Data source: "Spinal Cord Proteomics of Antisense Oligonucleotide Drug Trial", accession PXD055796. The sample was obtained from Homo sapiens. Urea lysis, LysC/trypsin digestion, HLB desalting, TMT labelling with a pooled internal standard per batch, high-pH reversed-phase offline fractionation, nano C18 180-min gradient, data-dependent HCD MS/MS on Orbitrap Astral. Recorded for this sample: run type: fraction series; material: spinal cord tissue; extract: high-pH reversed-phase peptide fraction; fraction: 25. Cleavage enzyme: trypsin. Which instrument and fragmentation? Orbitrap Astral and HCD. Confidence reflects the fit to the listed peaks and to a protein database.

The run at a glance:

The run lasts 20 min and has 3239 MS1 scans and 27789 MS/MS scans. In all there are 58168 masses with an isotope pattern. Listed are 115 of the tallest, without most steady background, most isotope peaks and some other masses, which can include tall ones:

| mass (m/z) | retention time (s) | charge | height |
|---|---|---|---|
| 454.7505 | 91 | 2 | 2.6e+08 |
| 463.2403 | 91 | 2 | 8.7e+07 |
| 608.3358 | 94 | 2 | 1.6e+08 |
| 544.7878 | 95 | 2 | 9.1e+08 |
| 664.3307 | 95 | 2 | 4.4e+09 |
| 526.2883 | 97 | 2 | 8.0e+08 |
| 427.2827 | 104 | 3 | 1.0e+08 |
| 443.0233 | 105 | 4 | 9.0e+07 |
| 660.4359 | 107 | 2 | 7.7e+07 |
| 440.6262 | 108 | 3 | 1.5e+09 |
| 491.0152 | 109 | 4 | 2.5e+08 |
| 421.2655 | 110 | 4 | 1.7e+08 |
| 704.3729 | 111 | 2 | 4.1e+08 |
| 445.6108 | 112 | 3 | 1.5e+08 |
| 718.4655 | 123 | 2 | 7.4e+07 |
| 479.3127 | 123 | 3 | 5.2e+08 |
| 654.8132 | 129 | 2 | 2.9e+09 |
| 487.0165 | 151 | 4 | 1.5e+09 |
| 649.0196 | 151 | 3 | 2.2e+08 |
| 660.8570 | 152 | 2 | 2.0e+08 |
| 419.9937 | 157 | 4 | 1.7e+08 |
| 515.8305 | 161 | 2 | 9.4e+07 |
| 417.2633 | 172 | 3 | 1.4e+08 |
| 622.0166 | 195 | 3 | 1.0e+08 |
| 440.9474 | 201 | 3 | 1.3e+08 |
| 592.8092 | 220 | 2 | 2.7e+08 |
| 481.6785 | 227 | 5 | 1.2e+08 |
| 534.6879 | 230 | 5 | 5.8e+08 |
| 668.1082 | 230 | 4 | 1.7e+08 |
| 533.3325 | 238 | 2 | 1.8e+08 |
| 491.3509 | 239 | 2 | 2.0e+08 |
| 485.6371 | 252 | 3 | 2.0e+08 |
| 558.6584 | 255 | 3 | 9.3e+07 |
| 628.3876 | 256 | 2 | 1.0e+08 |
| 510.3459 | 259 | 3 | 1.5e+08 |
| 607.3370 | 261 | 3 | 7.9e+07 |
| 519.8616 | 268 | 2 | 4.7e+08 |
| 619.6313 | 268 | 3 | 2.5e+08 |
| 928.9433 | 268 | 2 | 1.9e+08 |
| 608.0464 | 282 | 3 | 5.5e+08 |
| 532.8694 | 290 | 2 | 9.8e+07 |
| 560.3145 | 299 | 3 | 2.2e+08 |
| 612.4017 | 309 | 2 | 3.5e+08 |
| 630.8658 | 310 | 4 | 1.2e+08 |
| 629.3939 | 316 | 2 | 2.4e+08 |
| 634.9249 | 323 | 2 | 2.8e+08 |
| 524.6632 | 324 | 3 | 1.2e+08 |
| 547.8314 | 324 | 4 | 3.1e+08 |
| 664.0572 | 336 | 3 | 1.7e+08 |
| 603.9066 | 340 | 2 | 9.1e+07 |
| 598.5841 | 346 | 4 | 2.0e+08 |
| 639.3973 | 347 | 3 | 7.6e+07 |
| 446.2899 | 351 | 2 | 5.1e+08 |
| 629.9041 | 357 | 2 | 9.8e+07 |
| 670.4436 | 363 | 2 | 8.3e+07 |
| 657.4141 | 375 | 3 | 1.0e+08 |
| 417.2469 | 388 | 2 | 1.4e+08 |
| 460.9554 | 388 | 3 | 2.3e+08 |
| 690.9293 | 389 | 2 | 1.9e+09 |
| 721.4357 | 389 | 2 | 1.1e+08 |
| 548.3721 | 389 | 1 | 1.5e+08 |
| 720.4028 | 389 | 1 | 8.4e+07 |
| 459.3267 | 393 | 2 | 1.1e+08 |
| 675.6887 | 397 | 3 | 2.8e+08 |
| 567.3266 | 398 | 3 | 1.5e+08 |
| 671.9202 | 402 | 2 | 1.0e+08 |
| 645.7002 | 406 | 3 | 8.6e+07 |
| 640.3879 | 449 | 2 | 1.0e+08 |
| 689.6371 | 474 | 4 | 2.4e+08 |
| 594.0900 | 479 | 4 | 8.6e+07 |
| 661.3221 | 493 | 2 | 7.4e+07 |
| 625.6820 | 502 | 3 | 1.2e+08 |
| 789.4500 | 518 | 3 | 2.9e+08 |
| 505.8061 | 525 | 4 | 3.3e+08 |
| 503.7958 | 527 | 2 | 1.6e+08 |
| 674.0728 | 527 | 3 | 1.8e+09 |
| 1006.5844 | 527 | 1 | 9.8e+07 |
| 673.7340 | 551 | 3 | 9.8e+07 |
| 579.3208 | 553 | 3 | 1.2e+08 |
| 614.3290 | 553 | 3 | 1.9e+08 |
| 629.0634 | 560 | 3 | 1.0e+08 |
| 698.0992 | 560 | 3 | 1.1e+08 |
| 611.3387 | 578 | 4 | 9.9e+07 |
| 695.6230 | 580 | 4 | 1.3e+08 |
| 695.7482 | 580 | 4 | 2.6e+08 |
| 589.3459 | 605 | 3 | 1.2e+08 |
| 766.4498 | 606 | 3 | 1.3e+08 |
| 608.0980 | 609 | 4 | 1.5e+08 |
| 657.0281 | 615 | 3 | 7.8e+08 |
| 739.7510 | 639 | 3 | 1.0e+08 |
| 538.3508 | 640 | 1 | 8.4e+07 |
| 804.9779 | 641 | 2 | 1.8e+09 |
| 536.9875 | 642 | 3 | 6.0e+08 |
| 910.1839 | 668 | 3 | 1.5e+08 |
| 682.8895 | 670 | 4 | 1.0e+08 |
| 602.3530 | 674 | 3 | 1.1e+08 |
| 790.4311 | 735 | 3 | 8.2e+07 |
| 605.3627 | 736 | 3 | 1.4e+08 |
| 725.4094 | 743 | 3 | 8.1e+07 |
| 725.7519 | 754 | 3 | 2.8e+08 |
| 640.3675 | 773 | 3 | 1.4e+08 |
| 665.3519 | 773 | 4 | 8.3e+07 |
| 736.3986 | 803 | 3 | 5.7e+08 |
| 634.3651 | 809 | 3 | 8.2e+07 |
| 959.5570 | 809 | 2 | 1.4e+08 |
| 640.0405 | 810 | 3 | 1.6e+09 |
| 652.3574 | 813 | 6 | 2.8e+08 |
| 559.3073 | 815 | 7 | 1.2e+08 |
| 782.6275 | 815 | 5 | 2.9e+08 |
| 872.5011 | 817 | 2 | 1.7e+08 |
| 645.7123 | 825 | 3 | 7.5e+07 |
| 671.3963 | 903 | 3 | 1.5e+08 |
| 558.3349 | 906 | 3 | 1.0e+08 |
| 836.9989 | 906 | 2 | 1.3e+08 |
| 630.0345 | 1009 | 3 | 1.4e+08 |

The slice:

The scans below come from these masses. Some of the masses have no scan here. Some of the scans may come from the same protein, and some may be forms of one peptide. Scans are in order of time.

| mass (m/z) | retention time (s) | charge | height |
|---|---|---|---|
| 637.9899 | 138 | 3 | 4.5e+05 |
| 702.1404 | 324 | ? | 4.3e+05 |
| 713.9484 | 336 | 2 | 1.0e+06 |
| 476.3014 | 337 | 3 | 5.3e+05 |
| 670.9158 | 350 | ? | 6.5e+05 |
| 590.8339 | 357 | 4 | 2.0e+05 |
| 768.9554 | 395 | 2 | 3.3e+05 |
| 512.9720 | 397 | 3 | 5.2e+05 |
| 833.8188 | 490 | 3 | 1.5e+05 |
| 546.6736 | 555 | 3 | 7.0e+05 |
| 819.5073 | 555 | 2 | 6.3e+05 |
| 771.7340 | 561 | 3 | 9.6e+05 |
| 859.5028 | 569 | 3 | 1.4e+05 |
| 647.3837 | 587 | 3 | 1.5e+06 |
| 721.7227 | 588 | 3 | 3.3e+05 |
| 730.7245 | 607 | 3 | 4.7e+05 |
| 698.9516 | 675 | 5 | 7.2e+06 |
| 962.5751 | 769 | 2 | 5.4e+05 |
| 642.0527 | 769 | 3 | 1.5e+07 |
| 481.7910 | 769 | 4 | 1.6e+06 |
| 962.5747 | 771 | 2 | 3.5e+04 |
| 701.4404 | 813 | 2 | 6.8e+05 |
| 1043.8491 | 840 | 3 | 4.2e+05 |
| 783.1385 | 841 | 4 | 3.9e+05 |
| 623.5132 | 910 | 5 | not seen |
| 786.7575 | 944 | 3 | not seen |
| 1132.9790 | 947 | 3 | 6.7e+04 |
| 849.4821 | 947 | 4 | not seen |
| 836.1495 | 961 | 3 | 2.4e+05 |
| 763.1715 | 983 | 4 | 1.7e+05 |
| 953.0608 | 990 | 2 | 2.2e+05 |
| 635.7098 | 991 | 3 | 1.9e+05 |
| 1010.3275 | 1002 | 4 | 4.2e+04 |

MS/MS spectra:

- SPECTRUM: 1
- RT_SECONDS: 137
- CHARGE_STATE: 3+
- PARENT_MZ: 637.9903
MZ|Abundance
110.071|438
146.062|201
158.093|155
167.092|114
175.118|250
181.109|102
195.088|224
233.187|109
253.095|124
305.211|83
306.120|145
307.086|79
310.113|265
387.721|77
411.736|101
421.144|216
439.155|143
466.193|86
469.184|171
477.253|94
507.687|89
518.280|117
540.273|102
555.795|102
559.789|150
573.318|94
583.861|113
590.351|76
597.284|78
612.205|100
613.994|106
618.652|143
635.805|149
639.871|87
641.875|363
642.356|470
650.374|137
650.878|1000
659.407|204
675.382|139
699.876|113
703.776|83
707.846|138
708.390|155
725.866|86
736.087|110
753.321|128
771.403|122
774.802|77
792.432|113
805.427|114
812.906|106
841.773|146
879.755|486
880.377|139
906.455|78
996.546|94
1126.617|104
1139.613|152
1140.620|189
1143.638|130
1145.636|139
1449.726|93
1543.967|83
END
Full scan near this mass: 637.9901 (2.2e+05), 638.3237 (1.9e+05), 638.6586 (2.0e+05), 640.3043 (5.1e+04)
Interpreted peaks: 110.071 is Imm-H; 146.062 is a1; 158.093 is y1-NH3; 175.118 is y1; 305.211 is tag ion; 310.113 is int(GHD); 439.155 is int(EGHD); 518.280 is y10+++; 612.205 is b5; 635.805 is b8++; 641.875 is y8-H2O++; 642.356 is y5; 650.878 is y8++; 699.876 is y9-NH3++; 708.390 is y9++; 771.403 is y6; 805.427 is y11++
Rank 1: [Acetyl]-MEGHDPK[TMTpro]EPEQLR
Match probability: 0.99
Alternatives: -

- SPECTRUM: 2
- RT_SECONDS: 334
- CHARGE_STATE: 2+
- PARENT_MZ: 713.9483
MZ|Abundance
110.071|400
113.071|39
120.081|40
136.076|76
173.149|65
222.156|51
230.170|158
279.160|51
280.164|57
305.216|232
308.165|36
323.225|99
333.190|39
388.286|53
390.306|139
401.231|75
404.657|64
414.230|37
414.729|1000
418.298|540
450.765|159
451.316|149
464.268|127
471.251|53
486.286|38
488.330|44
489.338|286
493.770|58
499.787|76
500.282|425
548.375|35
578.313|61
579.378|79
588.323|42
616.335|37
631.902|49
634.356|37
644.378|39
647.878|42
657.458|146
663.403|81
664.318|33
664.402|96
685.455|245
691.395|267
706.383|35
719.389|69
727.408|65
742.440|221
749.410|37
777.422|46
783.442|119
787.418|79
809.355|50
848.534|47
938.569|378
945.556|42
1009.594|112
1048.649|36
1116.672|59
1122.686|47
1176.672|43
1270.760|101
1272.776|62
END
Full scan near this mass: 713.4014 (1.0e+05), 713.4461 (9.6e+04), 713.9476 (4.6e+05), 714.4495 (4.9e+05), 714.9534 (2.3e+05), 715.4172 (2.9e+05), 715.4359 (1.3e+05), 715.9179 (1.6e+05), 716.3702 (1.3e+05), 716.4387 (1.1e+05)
Interpreted peaks: 136.076 is Imm-Y; 305.216 is tag ion; 390.306 is a1; 418.298 is b1; 451.316 is y1; 489.338 is b2; 579.378 is y2; 657.458 is a4; 685.455 is b4; 742.440 is y3; 848.534 is b5; 938.569 is y5; 1009.594 is y6
Rank 1: [TMTpro]-LAPVYQK[TMTpro]
Match probability: 0.90
Alternatives: -

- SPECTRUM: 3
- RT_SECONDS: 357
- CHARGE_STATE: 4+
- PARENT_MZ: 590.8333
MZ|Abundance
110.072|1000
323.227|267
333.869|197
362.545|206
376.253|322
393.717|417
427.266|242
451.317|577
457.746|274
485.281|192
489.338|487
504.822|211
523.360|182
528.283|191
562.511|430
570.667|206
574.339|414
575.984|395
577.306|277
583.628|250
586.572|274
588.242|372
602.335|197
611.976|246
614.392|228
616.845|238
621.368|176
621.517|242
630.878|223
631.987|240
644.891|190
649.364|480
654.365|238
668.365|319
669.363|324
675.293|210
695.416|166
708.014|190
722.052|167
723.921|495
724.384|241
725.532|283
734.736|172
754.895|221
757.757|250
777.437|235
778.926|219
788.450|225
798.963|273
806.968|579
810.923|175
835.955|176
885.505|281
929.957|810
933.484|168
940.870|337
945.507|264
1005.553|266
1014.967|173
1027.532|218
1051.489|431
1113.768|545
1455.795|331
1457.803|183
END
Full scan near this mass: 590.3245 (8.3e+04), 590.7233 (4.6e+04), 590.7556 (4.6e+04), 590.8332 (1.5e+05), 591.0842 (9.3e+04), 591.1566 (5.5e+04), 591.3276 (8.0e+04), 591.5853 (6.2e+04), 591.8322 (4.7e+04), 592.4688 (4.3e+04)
Interpreted peaks: 110.072 is Imm-H; 376.253 is b1; 393.717 is b4++; 451.317 is y1; 457.746 is b5++; 489.338 is b2; 574.339 is y7++; 586.572 is prec-NH3++++; 621.368 is a3; 630.878 is y8++; 649.364 is b3; 723.921 is y9++
Rank 1: [TMTpro]-ALC[Carbamidomethyl]HQWLRPDLNTK[TMTpro]
Match probability: 0.99
Alternatives: -

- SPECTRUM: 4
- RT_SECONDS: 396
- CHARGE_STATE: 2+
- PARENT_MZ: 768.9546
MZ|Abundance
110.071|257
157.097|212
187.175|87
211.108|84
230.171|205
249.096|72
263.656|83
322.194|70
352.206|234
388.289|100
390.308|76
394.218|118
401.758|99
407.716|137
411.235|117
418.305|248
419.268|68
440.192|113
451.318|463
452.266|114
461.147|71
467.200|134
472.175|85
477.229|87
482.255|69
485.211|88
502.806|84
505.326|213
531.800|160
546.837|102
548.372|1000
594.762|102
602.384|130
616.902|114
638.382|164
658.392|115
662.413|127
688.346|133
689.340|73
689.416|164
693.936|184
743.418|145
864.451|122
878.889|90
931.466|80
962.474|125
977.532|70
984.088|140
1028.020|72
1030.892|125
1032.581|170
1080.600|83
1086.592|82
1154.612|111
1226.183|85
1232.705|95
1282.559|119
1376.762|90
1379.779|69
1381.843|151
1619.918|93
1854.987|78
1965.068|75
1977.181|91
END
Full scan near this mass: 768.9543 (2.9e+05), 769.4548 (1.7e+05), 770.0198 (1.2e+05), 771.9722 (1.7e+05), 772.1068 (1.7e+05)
Interpreted peaks: 390.308 is a1; 451.318 is y1; 485.211 is int(PSWN); 505.326 is b2; 548.372 is y2; 602.384 is b3; 662.413 is y3; 689.416 is b4; 1032.581 is y6; 1086.592 is b7
Rank 1: [TMTpro]-LSPSWNPK[TMTpro]
Match probability: 0.99
Alternatives: -

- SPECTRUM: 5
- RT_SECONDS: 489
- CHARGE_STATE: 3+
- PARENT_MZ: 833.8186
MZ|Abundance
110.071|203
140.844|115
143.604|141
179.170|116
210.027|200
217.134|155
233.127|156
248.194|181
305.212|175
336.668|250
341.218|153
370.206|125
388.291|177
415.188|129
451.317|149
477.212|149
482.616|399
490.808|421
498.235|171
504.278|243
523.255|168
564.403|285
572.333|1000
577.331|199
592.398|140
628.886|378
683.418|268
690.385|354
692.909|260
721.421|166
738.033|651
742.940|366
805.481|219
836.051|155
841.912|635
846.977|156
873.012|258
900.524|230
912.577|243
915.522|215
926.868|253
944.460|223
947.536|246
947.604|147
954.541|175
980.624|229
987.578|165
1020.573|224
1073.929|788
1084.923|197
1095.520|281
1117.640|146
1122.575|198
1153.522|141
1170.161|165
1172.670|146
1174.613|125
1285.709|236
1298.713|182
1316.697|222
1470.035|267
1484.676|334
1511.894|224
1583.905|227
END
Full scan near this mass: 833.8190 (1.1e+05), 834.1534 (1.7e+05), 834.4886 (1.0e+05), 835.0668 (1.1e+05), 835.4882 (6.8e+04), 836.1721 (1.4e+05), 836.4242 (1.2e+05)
Interpreted peaks: 451.317 is y1; 490.808 is b3++; 564.403 is y2; 572.333 is b4++; 628.886 is b5++; 692.909 is b6++; 721.421 is b7++; 987.578 is y5
Rank 1: [TMTpro]-K[TMTpro]QDYLQGAPYYLK[TMTpro]
Match probability: 0.99
Alternatives: -

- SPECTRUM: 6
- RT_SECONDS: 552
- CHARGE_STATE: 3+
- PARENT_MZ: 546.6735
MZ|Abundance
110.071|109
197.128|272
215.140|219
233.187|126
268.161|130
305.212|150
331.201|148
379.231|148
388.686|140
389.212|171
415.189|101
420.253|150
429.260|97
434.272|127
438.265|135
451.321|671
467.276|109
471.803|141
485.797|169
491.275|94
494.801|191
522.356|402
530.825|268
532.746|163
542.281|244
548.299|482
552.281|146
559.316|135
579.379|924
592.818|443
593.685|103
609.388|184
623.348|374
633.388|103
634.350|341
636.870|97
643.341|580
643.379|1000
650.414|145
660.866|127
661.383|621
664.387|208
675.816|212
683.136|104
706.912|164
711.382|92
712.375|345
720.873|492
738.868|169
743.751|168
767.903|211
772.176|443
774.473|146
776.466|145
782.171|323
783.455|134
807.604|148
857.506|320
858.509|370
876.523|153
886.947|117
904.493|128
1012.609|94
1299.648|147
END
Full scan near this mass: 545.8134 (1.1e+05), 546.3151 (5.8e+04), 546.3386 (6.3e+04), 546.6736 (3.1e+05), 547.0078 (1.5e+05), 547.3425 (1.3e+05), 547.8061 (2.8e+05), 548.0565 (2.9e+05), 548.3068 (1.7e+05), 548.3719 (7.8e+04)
Interpreted peaks: 305.212 is tag ion; 451.321 is y1; 491.275 is b2; 522.356 is y2; 548.299 is b3; 579.379 is y3; 633.388 is y4-NH3; 643.379 is b4-H2O; 650.414 is y4; 661.383 is b4; 774.473 is b5; 857.506 is b6-H2O
Rank 1: [TMTpro]-EGGLLTLAGAK[TMTpro]
Match probability: 0.99
Alternatives: -

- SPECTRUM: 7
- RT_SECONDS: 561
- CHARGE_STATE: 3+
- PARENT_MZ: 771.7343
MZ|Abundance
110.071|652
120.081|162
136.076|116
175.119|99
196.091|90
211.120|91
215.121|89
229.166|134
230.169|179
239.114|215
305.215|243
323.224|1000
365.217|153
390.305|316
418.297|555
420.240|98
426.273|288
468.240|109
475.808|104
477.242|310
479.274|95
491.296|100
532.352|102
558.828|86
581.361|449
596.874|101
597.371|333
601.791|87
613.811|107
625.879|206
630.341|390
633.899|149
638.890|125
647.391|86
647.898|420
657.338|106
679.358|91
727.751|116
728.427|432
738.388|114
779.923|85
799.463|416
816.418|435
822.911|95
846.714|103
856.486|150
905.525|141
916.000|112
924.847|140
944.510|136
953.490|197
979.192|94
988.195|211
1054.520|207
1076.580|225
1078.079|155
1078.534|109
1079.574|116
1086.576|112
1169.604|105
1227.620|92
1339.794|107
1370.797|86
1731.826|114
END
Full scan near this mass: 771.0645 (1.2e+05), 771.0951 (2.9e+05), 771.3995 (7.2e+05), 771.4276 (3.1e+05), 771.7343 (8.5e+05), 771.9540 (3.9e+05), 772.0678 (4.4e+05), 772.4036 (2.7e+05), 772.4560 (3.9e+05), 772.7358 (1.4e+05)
Interpreted peaks: -
Rank 1: unassigned

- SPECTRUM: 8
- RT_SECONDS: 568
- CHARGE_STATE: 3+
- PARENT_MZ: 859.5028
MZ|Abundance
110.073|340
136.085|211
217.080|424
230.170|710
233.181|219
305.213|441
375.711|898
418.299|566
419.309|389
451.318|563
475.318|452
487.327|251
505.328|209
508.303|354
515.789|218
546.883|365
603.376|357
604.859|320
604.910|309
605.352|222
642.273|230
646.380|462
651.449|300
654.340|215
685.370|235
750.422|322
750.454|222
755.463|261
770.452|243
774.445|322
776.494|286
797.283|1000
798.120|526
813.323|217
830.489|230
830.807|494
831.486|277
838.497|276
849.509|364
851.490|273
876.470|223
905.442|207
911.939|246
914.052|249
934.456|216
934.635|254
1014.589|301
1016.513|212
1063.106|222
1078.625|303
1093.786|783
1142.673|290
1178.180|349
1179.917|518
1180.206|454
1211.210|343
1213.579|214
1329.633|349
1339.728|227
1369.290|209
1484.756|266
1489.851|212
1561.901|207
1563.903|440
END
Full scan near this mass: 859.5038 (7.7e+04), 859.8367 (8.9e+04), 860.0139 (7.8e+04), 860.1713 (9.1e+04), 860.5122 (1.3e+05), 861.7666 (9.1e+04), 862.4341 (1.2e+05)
Interpreted peaks: 305.213 is tag ion; 418.299 is b1; 451.318 is y1; 475.318 is b2; 603.376 is b3; 750.454 is y7++
Rank 1: [TMTpro]-LGQM[Oxidation]IVDYENPLK[TMTpro]K[TMTpro]
Match probability: 0.90
Alternatives: -

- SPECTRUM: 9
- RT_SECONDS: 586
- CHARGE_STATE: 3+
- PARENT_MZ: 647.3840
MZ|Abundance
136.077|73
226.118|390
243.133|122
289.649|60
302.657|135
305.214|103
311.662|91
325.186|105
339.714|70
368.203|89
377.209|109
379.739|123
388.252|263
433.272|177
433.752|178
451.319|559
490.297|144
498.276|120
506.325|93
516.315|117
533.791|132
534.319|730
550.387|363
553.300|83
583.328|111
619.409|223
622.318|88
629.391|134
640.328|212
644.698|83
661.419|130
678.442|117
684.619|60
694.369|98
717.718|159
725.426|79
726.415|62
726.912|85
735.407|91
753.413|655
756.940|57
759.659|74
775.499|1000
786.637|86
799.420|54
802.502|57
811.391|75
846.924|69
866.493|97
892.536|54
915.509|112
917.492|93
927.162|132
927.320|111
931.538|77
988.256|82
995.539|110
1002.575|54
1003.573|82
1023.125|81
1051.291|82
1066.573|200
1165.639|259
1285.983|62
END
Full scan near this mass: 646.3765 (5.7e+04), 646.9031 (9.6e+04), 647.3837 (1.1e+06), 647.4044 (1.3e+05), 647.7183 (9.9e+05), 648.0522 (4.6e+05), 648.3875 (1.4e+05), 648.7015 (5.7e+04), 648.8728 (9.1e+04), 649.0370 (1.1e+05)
Interpreted peaks: 226.118 is int(PQ); 243.133 is int(LE); 305.214 is tag ion; 325.186 is int(VPQ); 379.739 is y4-NH3++; 388.252 is y4++; 451.319 is y1; 550.387 is y2; 553.300 is b2; 622.318 is b3-H2O; 640.328 is b3; 661.419 is y3-NH3; 678.442 is y3; 735.407 is b4-H2O; 753.413 is b4; 775.499 is y4; 802.502 is b5-CH4SO; 866.493 is b5; 931.538 is b6-CH4SO; 995.539 is b6; 1002.575 is b7-CH4SO; 1066.573 is b7; 1165.639 is b8
Rank 1: [TMTpro]-M[Oxidation]TSILEAVPQVK[TMTpro]
Match probability: 0.99
Alternatives: -

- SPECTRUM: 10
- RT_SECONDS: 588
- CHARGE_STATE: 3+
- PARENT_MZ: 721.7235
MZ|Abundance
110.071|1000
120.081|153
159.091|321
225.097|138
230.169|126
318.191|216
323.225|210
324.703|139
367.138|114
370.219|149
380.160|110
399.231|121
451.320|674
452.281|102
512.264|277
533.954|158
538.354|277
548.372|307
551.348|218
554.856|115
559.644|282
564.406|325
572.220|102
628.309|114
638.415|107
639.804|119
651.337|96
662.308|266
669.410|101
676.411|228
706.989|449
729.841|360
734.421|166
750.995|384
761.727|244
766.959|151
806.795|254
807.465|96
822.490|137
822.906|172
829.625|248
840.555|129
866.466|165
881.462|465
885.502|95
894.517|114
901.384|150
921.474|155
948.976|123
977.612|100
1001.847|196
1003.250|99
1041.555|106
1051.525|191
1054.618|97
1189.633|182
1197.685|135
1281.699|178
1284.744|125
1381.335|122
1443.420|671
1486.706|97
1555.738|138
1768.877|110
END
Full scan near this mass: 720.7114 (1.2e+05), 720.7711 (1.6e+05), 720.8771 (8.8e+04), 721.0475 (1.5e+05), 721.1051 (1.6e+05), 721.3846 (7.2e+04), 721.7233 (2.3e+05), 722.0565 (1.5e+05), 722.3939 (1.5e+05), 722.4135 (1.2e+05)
Interpreted peaks: 110.071 is Imm-H; 120.081 is Imm-F; 367.138 is int(NDH); 451.320 is y1; 564.406 is y2; 638.415 is a3; 662.308 is b8++; 822.906 is y10++; 840.555 is y4; 977.612 is y5
Rank 1: [TMTpro]-ITFMC[Carbamidomethyl]NDHYILK[TMTpro]
Match probability: 0.99
Alternatives: -

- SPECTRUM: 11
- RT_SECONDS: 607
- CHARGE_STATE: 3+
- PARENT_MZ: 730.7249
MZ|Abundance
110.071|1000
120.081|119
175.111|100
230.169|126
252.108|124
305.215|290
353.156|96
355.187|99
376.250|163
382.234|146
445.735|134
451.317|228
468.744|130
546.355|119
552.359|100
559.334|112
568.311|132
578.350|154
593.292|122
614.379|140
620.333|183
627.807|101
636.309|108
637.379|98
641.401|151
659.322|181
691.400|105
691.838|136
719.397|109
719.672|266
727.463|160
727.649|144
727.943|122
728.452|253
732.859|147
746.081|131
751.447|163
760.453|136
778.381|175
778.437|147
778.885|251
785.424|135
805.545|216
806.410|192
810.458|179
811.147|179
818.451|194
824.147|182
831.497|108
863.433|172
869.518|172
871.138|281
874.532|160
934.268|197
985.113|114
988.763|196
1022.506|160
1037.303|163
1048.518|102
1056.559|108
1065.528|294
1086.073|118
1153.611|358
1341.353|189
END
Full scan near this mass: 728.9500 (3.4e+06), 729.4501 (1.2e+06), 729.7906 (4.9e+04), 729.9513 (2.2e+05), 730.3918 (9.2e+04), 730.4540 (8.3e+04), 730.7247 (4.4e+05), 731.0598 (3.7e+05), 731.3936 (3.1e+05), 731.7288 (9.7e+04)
Interpreted peaks: 110.071 is Imm-H; 120.081 is Imm-F; 305.215 is tag ion; 353.156 is int(THN); 451.317 is y1; 614.379 is y2; 620.333 is b2; 727.463 is y3; 806.410 is b3; 863.433 is b4; 874.532 is y4; 1065.528 is b6
Rank 1: [TMTpro]-WEWGTTHNFLYK[TMTpro]
Match probability: 0.99
Alternatives: -

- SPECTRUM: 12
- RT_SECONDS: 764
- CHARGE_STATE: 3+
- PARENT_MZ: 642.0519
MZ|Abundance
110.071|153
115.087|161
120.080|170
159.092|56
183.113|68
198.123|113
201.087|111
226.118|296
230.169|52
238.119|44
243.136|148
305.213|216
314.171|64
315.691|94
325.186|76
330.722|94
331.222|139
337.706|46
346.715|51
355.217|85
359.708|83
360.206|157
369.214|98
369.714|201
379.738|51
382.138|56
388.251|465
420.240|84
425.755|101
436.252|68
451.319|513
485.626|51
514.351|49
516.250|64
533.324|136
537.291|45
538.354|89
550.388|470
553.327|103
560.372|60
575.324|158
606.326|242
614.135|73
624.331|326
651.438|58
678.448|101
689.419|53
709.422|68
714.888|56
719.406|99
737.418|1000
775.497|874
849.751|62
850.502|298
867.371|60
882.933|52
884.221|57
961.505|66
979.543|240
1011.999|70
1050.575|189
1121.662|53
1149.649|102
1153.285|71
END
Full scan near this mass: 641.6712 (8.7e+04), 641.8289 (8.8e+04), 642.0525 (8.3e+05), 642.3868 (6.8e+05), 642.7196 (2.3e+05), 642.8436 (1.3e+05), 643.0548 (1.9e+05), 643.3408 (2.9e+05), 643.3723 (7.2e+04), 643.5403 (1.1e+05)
Against scan 9, the neutral mass is about 16.00 Da lighter. The peaks in common include scan 9's y1, y2, y3, y4 and y4++. Shifted by that mass: that scan's b3 to 624.331, b4 to 737.418, b5 to 850.502, b6 to 979.543, b7 to 1050.575.
Interpreted peaks: 198.123 is int(PQ-CO); 201.087 is int(EA); 226.118 is int(PQ); 243.136 is int(LE); 305.213 is tag ion; 314.171 is int(LEA); 325.186 is int(VPQ); 379.738 is y4-NH3++; 388.251 is y4++; 436.252 is b1; 451.319 is y1; 550.388 is y2; 606.326 is b3-H2O; 624.331 is b3; 678.448 is y3; 709.422 is a4; 719.406 is b4-H2O; 737.418 is b4; 775.497 is y4; 850.502 is b5; 979.543 is b6; 1050.575 is b7; 1149.649 is b8
Rank 1: [TMTpro]-MTSILEAVPQVK[TMTpro]
Match probability: 0.99
Alternatives: -

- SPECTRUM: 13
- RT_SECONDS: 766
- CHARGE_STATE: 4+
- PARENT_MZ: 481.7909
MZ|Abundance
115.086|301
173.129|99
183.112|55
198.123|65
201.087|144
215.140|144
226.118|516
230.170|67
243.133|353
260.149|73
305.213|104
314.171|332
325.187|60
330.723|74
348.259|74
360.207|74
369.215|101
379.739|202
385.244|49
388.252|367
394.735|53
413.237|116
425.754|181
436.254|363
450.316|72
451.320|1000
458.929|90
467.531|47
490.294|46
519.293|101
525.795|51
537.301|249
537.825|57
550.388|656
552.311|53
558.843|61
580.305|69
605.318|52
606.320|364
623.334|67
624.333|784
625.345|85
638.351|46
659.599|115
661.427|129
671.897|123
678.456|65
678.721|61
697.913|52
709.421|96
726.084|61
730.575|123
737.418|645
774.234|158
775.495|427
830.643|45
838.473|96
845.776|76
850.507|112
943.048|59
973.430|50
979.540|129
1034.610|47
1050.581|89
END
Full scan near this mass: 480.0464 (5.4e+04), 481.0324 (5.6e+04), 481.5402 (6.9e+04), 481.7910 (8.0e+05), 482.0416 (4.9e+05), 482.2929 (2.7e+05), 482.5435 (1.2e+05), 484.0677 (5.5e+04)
The same neutral mass as scan 12, in a different charge state and at about the same time. Recurring here: that scan's b4, b5, b6, b7, y1, y2, y4 and y4++.
Interpreted peaks: 198.123 is int(PQ-CO); 201.087 is int(EA); 215.140 is int(LE-CO); 226.118 is int(PQ); 243.133 is int(LE); 305.213 is tag ion; 314.171 is int(LEA); 325.187 is int(VPQ); 379.739 is y4-NH3++; 388.252 is y4++; 413.237 is int(LEAV); 436.254 is b1; 451.320 is y1; 519.293 is b2-H2O; 537.301 is b2; 537.825 is y7++; 550.388 is y2; 606.320 is b3-H2O; 624.333 is b3; 709.421 is a4; 737.418 is b4; 775.495 is y4; 850.507 is b5; 979.540 is b6; 1050.581 is b7
Rank 1: [TMTpro]-MTSILEAVPQVK[TMTpro]
Match probability: 0.99
Alternatives: -

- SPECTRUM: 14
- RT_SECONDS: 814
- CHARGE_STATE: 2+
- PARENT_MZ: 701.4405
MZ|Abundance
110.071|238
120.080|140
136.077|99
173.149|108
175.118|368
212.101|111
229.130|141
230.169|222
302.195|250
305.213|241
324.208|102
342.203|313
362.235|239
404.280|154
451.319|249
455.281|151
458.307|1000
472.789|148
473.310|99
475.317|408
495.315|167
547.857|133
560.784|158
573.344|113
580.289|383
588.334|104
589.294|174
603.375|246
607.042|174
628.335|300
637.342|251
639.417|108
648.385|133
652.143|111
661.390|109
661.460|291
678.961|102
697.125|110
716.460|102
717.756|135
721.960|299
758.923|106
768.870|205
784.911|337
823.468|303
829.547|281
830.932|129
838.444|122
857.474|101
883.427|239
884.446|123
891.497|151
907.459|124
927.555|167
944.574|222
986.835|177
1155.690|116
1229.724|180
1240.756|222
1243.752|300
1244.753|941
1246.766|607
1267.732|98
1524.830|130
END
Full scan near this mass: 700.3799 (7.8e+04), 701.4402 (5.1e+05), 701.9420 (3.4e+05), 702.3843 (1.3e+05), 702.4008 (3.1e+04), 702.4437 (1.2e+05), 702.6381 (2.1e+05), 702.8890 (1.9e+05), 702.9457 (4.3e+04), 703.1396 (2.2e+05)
Interpreted peaks: 175.118 is y1; 229.130 is y2-NH3; 305.213 is tag ion; 342.203 is int(LLD); 362.235 is b1; 455.281 is y8-H2O++; 458.307 is y4; 475.317 is b2; 603.375 is b3; 716.460 is b4; 829.547 is b5; 927.555 is y8; 944.574 is b6
Rank 1: [TMTpro]-GLQLLDVLAR
Match probability: 0.99
Alternatives: -

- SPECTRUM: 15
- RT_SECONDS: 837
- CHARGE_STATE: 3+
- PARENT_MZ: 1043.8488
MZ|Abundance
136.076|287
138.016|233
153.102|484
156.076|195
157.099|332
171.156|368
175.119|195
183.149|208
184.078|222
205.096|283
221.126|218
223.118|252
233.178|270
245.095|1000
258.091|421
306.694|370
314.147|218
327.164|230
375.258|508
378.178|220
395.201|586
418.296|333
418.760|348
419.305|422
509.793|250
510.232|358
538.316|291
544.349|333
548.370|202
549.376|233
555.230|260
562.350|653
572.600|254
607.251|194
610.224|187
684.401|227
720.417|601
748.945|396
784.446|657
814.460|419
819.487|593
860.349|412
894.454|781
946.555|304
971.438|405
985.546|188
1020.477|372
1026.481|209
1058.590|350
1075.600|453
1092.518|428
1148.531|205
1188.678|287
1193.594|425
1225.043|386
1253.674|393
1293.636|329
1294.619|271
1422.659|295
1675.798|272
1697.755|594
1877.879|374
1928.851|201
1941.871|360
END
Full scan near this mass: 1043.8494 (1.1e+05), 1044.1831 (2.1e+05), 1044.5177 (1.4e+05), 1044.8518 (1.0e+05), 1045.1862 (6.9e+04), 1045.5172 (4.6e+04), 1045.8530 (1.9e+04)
Interpreted peaks: 136.076 is Imm-Y; 175.119 is y1; 378.178 is y3-NH3; 395.201 is y3; 510.232 is y4; 544.349 is b3-H2O; 562.350 is b3; 607.251 is int(PC[Carbamidomethyl]FTT); 720.417 is b5; 819.487 is b6; 971.438 is y16++; 1020.477 is y8; 1058.590 is b9-NH3; 1075.600 is b9; 1188.678 is b10; 1293.636 is y11; 1422.659 is y12-H2O; 1697.755 is y14; 1941.871 is y16
Rank 1: [TMTpro]-AVSTGVQAGIPM[Oxidation]PC[Carbamidomethyl]FTTALSFYDGYR
Match probability: 0.90
Alternatives: -

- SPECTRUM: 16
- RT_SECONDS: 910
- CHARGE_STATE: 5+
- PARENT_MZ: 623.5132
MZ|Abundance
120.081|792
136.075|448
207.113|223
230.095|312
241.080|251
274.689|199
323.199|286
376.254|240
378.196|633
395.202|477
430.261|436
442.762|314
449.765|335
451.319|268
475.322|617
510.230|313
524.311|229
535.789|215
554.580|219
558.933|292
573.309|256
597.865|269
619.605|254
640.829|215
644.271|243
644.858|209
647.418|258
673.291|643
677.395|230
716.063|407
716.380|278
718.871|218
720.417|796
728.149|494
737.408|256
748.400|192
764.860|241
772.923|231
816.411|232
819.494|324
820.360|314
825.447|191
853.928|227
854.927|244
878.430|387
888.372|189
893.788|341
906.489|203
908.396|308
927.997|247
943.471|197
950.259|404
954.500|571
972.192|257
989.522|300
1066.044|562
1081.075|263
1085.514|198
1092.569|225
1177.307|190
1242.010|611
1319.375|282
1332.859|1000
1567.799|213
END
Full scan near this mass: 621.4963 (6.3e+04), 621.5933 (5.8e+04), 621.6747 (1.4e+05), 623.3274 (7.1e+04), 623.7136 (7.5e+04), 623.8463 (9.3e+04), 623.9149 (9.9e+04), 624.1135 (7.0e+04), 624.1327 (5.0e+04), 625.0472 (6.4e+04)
Against scan 15, this peptide measures about 15.99 Da lighter. Shared peaks include scan 15's b5, b6, y3 and y4.
Interpreted peaks: 120.081 is Imm-F; 136.075 is Imm-Y; 376.254 is b1; 395.202 is y3; 475.322 is b2; 510.230 is y4; 673.291 is y5; 720.417 is b5; 819.494 is b6; 820.360 is y6
Rank 1: [TMTpro]-AVSTGVQAGIPMPC[Carbamidomethyl]FTTALSFYDGYR
Match probability: 0.90
Alternatives: -

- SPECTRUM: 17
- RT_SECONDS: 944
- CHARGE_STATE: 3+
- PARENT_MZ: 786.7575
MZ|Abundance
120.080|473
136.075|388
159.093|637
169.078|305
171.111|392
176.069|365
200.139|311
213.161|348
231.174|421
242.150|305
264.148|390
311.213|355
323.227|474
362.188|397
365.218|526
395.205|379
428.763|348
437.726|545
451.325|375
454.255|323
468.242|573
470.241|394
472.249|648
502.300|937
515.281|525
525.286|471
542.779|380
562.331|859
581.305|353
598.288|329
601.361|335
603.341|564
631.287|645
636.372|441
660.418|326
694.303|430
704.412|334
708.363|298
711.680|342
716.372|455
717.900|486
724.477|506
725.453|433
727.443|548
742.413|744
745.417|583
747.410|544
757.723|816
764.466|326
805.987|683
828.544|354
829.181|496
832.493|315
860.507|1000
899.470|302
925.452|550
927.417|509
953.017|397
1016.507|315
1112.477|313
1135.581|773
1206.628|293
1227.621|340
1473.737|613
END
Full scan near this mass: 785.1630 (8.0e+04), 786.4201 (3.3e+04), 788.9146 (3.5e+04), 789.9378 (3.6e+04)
Interpreted peaks: 159.093 is Imm-W; 472.249 is y4; 747.410 is b3; 860.507 is b4
Rank 1: [TMTpro]-WQQLWETPTLLWEAPR
Match probability: 0.25
Alternatives: -

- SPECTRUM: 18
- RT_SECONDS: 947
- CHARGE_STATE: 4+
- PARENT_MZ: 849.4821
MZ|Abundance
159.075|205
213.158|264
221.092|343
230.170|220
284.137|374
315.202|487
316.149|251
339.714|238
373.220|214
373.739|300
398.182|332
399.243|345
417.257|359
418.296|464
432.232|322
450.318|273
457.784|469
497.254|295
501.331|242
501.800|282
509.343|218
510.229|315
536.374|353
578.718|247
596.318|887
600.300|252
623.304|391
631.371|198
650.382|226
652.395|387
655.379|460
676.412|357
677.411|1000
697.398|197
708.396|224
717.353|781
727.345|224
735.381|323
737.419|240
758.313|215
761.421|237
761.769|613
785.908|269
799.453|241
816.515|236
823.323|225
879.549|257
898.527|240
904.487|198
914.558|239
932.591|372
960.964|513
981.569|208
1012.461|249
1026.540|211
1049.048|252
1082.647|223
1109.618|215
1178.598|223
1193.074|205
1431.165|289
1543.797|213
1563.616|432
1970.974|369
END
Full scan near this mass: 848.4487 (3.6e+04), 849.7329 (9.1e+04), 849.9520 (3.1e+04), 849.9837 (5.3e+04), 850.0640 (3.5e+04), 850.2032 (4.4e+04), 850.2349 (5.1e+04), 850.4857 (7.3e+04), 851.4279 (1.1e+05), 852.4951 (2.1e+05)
Interpreted peaks: 418.296 is b1; 501.331 is b2-H2O; 677.411 is y3; 914.558 is b6-H2O; 932.591 is b6
Rank 1: [TMTpro]-LTQVSVLQYGSITTIDVPWNVVPEK[TMTpro]
Match probability: 0.60
Alternatives: -

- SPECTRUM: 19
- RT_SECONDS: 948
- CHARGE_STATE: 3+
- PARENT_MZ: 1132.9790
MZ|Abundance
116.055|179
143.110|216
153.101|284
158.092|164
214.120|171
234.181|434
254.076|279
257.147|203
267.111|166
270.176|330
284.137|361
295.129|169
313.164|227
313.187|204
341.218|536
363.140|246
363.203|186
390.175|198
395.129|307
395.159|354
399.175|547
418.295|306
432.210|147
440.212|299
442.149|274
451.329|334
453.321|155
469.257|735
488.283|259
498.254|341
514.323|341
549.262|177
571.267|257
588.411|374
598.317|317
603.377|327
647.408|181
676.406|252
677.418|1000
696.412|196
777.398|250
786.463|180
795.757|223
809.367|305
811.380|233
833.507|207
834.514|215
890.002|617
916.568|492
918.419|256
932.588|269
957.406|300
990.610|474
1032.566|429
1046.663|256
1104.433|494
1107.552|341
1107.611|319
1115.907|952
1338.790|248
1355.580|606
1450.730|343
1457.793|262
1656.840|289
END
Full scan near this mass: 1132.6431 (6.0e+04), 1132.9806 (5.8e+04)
Interpreted peaks: 418.295 is b1; 451.329 is y1; 647.408 is b3; 677.418 is y3; 833.507 is b5; 834.514 is b5 13C; 932.588 is b6
Rank 1: [TMTpro]-LTQVSVLQYGSITTIDVPWNVVPEK[TMTpro] via the M+2 peak
Match probability: 0.30
Alternatives: -

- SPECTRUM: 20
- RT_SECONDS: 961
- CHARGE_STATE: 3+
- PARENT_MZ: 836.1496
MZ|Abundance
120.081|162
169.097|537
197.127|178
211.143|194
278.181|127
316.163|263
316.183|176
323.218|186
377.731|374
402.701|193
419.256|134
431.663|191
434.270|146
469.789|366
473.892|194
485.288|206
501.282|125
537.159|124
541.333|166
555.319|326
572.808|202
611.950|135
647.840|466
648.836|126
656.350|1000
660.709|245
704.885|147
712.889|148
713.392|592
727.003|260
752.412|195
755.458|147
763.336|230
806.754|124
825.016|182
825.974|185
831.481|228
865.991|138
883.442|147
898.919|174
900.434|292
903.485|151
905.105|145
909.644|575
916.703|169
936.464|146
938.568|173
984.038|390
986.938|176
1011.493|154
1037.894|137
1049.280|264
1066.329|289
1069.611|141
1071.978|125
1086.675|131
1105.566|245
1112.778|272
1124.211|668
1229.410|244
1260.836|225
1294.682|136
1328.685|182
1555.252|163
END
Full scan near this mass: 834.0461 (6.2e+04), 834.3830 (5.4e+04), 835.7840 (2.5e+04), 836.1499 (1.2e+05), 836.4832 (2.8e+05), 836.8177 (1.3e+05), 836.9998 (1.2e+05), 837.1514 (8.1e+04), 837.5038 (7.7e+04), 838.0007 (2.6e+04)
Interpreted peaks: 120.081 is Imm-F; 278.181 is b2++; 316.163 is int(PAF); 377.731 is b4++; 434.270 is b5++; 469.789 is b6++; 555.319 is b8++; 647.840 is b10-NH3++; 656.350 is b10++; 712.889 is b11++; 825.974 is b13++; 865.991 is b14-NH3++; 938.568 is b6
Rank 1: [TMTpro]-HIAQLAGNSDLILPVPAFNVI
Match probability: 0.70
Alternatives: -

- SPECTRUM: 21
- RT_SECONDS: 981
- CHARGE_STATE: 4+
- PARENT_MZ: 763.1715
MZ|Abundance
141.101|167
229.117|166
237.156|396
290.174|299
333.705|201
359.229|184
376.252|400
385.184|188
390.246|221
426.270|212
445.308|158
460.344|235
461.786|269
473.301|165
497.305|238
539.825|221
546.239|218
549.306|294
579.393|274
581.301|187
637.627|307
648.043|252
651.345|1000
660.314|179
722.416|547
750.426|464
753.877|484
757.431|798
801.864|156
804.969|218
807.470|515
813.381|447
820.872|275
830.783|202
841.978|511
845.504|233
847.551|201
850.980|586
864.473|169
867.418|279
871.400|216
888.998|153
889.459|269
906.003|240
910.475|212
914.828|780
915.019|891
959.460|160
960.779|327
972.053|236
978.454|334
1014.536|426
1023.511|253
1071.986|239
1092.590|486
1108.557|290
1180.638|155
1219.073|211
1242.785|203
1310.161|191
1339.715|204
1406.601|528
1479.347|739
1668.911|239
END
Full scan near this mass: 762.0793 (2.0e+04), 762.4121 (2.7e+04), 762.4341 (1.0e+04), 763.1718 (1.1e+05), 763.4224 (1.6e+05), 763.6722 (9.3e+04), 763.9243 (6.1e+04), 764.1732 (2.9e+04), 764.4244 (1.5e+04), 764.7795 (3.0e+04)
Interpreted peaks: 376.252 is b1; 445.308 is a2; 473.301 is b2; 651.345 is y5; 722.416 is b12++; 807.470 is b14++; 841.978 is b15-H2O++; 850.980 is b15++; 867.418 is y7; 906.003 is b16-H2O++; 915.019 is b16++; 978.454 is y8-NH3; 1108.557 is y9
Rank 1: [TMTpro]-APPPLAAALAHEAVSQLLQTDLSEFR
Match probability: 0.90
Alternatives: -

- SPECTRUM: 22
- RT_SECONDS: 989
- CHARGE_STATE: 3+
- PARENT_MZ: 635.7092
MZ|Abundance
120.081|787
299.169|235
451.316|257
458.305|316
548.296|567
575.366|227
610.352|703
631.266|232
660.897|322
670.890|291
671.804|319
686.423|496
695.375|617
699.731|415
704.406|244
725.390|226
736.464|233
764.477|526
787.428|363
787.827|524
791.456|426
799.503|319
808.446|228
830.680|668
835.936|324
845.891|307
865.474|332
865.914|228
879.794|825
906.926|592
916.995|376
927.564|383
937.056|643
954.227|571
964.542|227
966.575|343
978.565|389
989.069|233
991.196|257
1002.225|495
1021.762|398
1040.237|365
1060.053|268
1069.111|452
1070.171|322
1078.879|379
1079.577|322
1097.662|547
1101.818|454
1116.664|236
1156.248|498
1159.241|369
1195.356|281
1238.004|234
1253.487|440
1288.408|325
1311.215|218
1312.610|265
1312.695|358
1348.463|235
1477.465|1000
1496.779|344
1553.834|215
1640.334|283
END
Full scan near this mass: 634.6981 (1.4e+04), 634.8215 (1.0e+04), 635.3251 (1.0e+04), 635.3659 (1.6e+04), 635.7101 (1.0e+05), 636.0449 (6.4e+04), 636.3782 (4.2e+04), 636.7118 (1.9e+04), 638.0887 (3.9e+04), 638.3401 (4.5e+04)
Compared with scan 14, this peptide measures about 503.24 Da heavier. The peaks in common include scan 14's y4 and y8. Shifted by that mass: that scan's b1 to 865.474 (b5 here), b2 to 978.565 (b6 here).
Interpreted peaks: 120.081 is Imm-F; 299.169 is int(GLQ); 458.305 is y4; 548.296 is b2; 670.890 is y12-NH3++; 686.423 is y6; 695.375 is b3; 799.503 is y7; 808.446 is b4; 865.474 is b5; 927.564 is y8; 978.565 is b6; 1097.662 is y10
Rank 1: [TMTpro]-NEFIGLQLLDVLAR
Match probability: 0.99
Alternatives: -

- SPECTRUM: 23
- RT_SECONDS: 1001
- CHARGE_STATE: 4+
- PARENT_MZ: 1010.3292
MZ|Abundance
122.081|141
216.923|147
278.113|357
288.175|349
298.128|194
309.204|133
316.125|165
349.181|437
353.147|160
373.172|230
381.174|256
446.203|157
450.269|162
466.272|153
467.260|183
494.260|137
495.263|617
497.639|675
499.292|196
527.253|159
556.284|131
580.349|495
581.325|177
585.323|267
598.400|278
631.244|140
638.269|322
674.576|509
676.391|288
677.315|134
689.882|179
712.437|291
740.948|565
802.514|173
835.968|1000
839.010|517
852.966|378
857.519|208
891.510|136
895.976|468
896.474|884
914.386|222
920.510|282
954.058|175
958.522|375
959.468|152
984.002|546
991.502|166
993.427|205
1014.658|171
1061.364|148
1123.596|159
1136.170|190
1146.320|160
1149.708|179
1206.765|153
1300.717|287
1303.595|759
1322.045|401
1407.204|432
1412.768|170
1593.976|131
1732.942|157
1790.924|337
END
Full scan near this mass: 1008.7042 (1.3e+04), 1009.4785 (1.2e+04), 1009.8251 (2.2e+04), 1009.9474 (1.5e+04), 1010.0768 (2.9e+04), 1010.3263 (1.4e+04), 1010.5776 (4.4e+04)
Interpreted peaks: 712.437 is b10++; 740.948 is b11++; 839.010 is b13-H2O++; 895.976 is y17++; 896.474 is y17++ 13C; 954.058 is b15++; 1593.976 is b12
Rank 1: [TMTpro]-VLFHVLPLEAGLTPDILIPPEGIPGSAQQVIQVDR via the M+2 peak
Match probability: 0.60
Alternatives: -

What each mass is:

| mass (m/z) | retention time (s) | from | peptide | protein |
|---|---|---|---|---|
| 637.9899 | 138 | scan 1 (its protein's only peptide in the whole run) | [Acetyl]-MEGHDPK[TMTpro]EPEQLR | HNRNPA3 (rests on one peptide) |
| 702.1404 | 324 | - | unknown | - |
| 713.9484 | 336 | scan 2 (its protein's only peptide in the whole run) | [TMTpro]-LAPVYQK[TMTpro] | TGFBI (rests on one peptide) |
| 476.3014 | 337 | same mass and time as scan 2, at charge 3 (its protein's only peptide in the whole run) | [TMTpro]-LAPVYQK[TMTpro] | TGFBI (rests on one peptide) |
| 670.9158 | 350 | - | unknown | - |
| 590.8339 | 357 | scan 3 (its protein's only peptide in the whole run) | [TMTpro]-ALC[Carbamidomethyl]HQWLRPDLNTK[TMTpro] | ZKSCAN8 (rests on one peptide) |
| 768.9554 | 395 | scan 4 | [TMTpro]-LSPSWNPK[TMTpro] | ATG2B |
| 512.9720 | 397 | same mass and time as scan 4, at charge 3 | [TMTpro]-LSPSWNPK[TMTpro] | ATG2B |
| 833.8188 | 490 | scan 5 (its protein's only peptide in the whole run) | [TMTpro]-K[TMTpro]QDYLQGAPYYLK[TMTpro] | USP40 (rests on one peptide) |
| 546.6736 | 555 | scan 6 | [TMTpro]-EGGLLTLAGAK[TMTpro] | QDPR |
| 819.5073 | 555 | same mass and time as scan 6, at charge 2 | [TMTpro]-EGGLLTLAGAK[TMTpro] | QDPR |
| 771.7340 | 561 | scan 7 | unknown | - |
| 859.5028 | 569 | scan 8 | [TMTpro]-LGQM[Oxidation]IVDYENPLK[TMTpro]K[TMTpro] | NCKAP1 |
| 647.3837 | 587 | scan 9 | [TMTpro]-M[Oxidation]TSILEAVPQVK[TMTpro] | GMPR |
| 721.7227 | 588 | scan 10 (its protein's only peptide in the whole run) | [TMTpro]-ITFMC[Carbamidomethyl]NDHYILK[TMTpro] | C4BPB (rests on one peptide) |
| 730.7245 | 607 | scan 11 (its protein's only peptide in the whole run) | [TMTpro]-WEWGTTHNFLYK[TMTpro] | PLA2G4C (rests on one peptide) |
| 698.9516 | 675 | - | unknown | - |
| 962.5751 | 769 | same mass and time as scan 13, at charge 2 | [TMTpro]-MTSILEAVPQVK[TMTpro] | GMPR |
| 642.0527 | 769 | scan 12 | [TMTpro]-MTSILEAVPQVK[TMTpro] | GMPR |
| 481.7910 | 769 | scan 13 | [TMTpro]-MTSILEAVPQVK[TMTpro] | GMPR |
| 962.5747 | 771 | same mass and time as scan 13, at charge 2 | [TMTpro]-MTSILEAVPQVK[TMTpro] | GMPR |
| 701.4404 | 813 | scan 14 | [TMTpro]-GLQLLDVLAR | INF2 |
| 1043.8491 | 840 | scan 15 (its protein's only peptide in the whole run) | [TMTpro]-AVSTGVQAGIPM[Oxidation]PC[Carbamidomethyl]FTTALSFYDGYR | PGD (rests on one peptide) |
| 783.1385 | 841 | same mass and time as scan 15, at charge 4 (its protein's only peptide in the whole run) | [TMTpro]-AVSTGVQAGIPM[Oxidation]PC[Carbamidomethyl]FTTALSFYDGYR | PGD (rests on one peptide) |
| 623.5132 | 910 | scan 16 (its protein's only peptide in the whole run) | [TMTpro]-AVSTGVQAGIPMPC[Carbamidomethyl]FTTALSFYDGYR | PGD (rests on one peptide) |
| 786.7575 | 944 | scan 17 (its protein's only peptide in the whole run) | [TMTpro]-WQQLWETPTLLWEAPR (only a guess) | LMF2, if the peptide is right (rests on one peptide) |
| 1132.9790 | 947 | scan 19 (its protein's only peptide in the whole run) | [TMTpro]-LTQVSVLQYGSITTIDVPWNVVPEK[TMTpro] via the M+2 peak (only a guess) | VWF, if the peptide is right (rests on one peptide) |
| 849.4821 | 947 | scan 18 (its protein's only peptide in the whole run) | [TMTpro]-LTQVSVLQYGSITTIDVPWNVVPEK[TMTpro] (uncertain) | VWF, if the peptide is right (rests on one peptide) |
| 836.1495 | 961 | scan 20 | [TMTpro]-HIAQLAGNSDLILPVPAFNVI (uncertain) | ENO2, if the peptide is right |
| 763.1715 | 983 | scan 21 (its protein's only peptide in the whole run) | [TMTpro]-APPPLAAALAHEAVSQLLQTDLSEFR | PPM1F (rests on one peptide) |
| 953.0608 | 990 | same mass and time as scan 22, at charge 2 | [TMTpro]-NEFIGLQLLDVLAR | INF2 |
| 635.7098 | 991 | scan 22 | [TMTpro]-NEFIGLQLLDVLAR | INF2 |
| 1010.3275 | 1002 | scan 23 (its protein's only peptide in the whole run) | [TMTpro]-VLFHVLPLEAGLTPDILIPPEGIPGSAQQVIQVDR via the M+2 peak (uncertain) | MAP4K2, if the peptide is right (rests on one peptide) |

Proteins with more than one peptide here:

- Scans 14 and 22: 2 peptides of Inverted formin-2 (INF2, Q27J81). These scans cover residues 219-232 of its 1249 residues.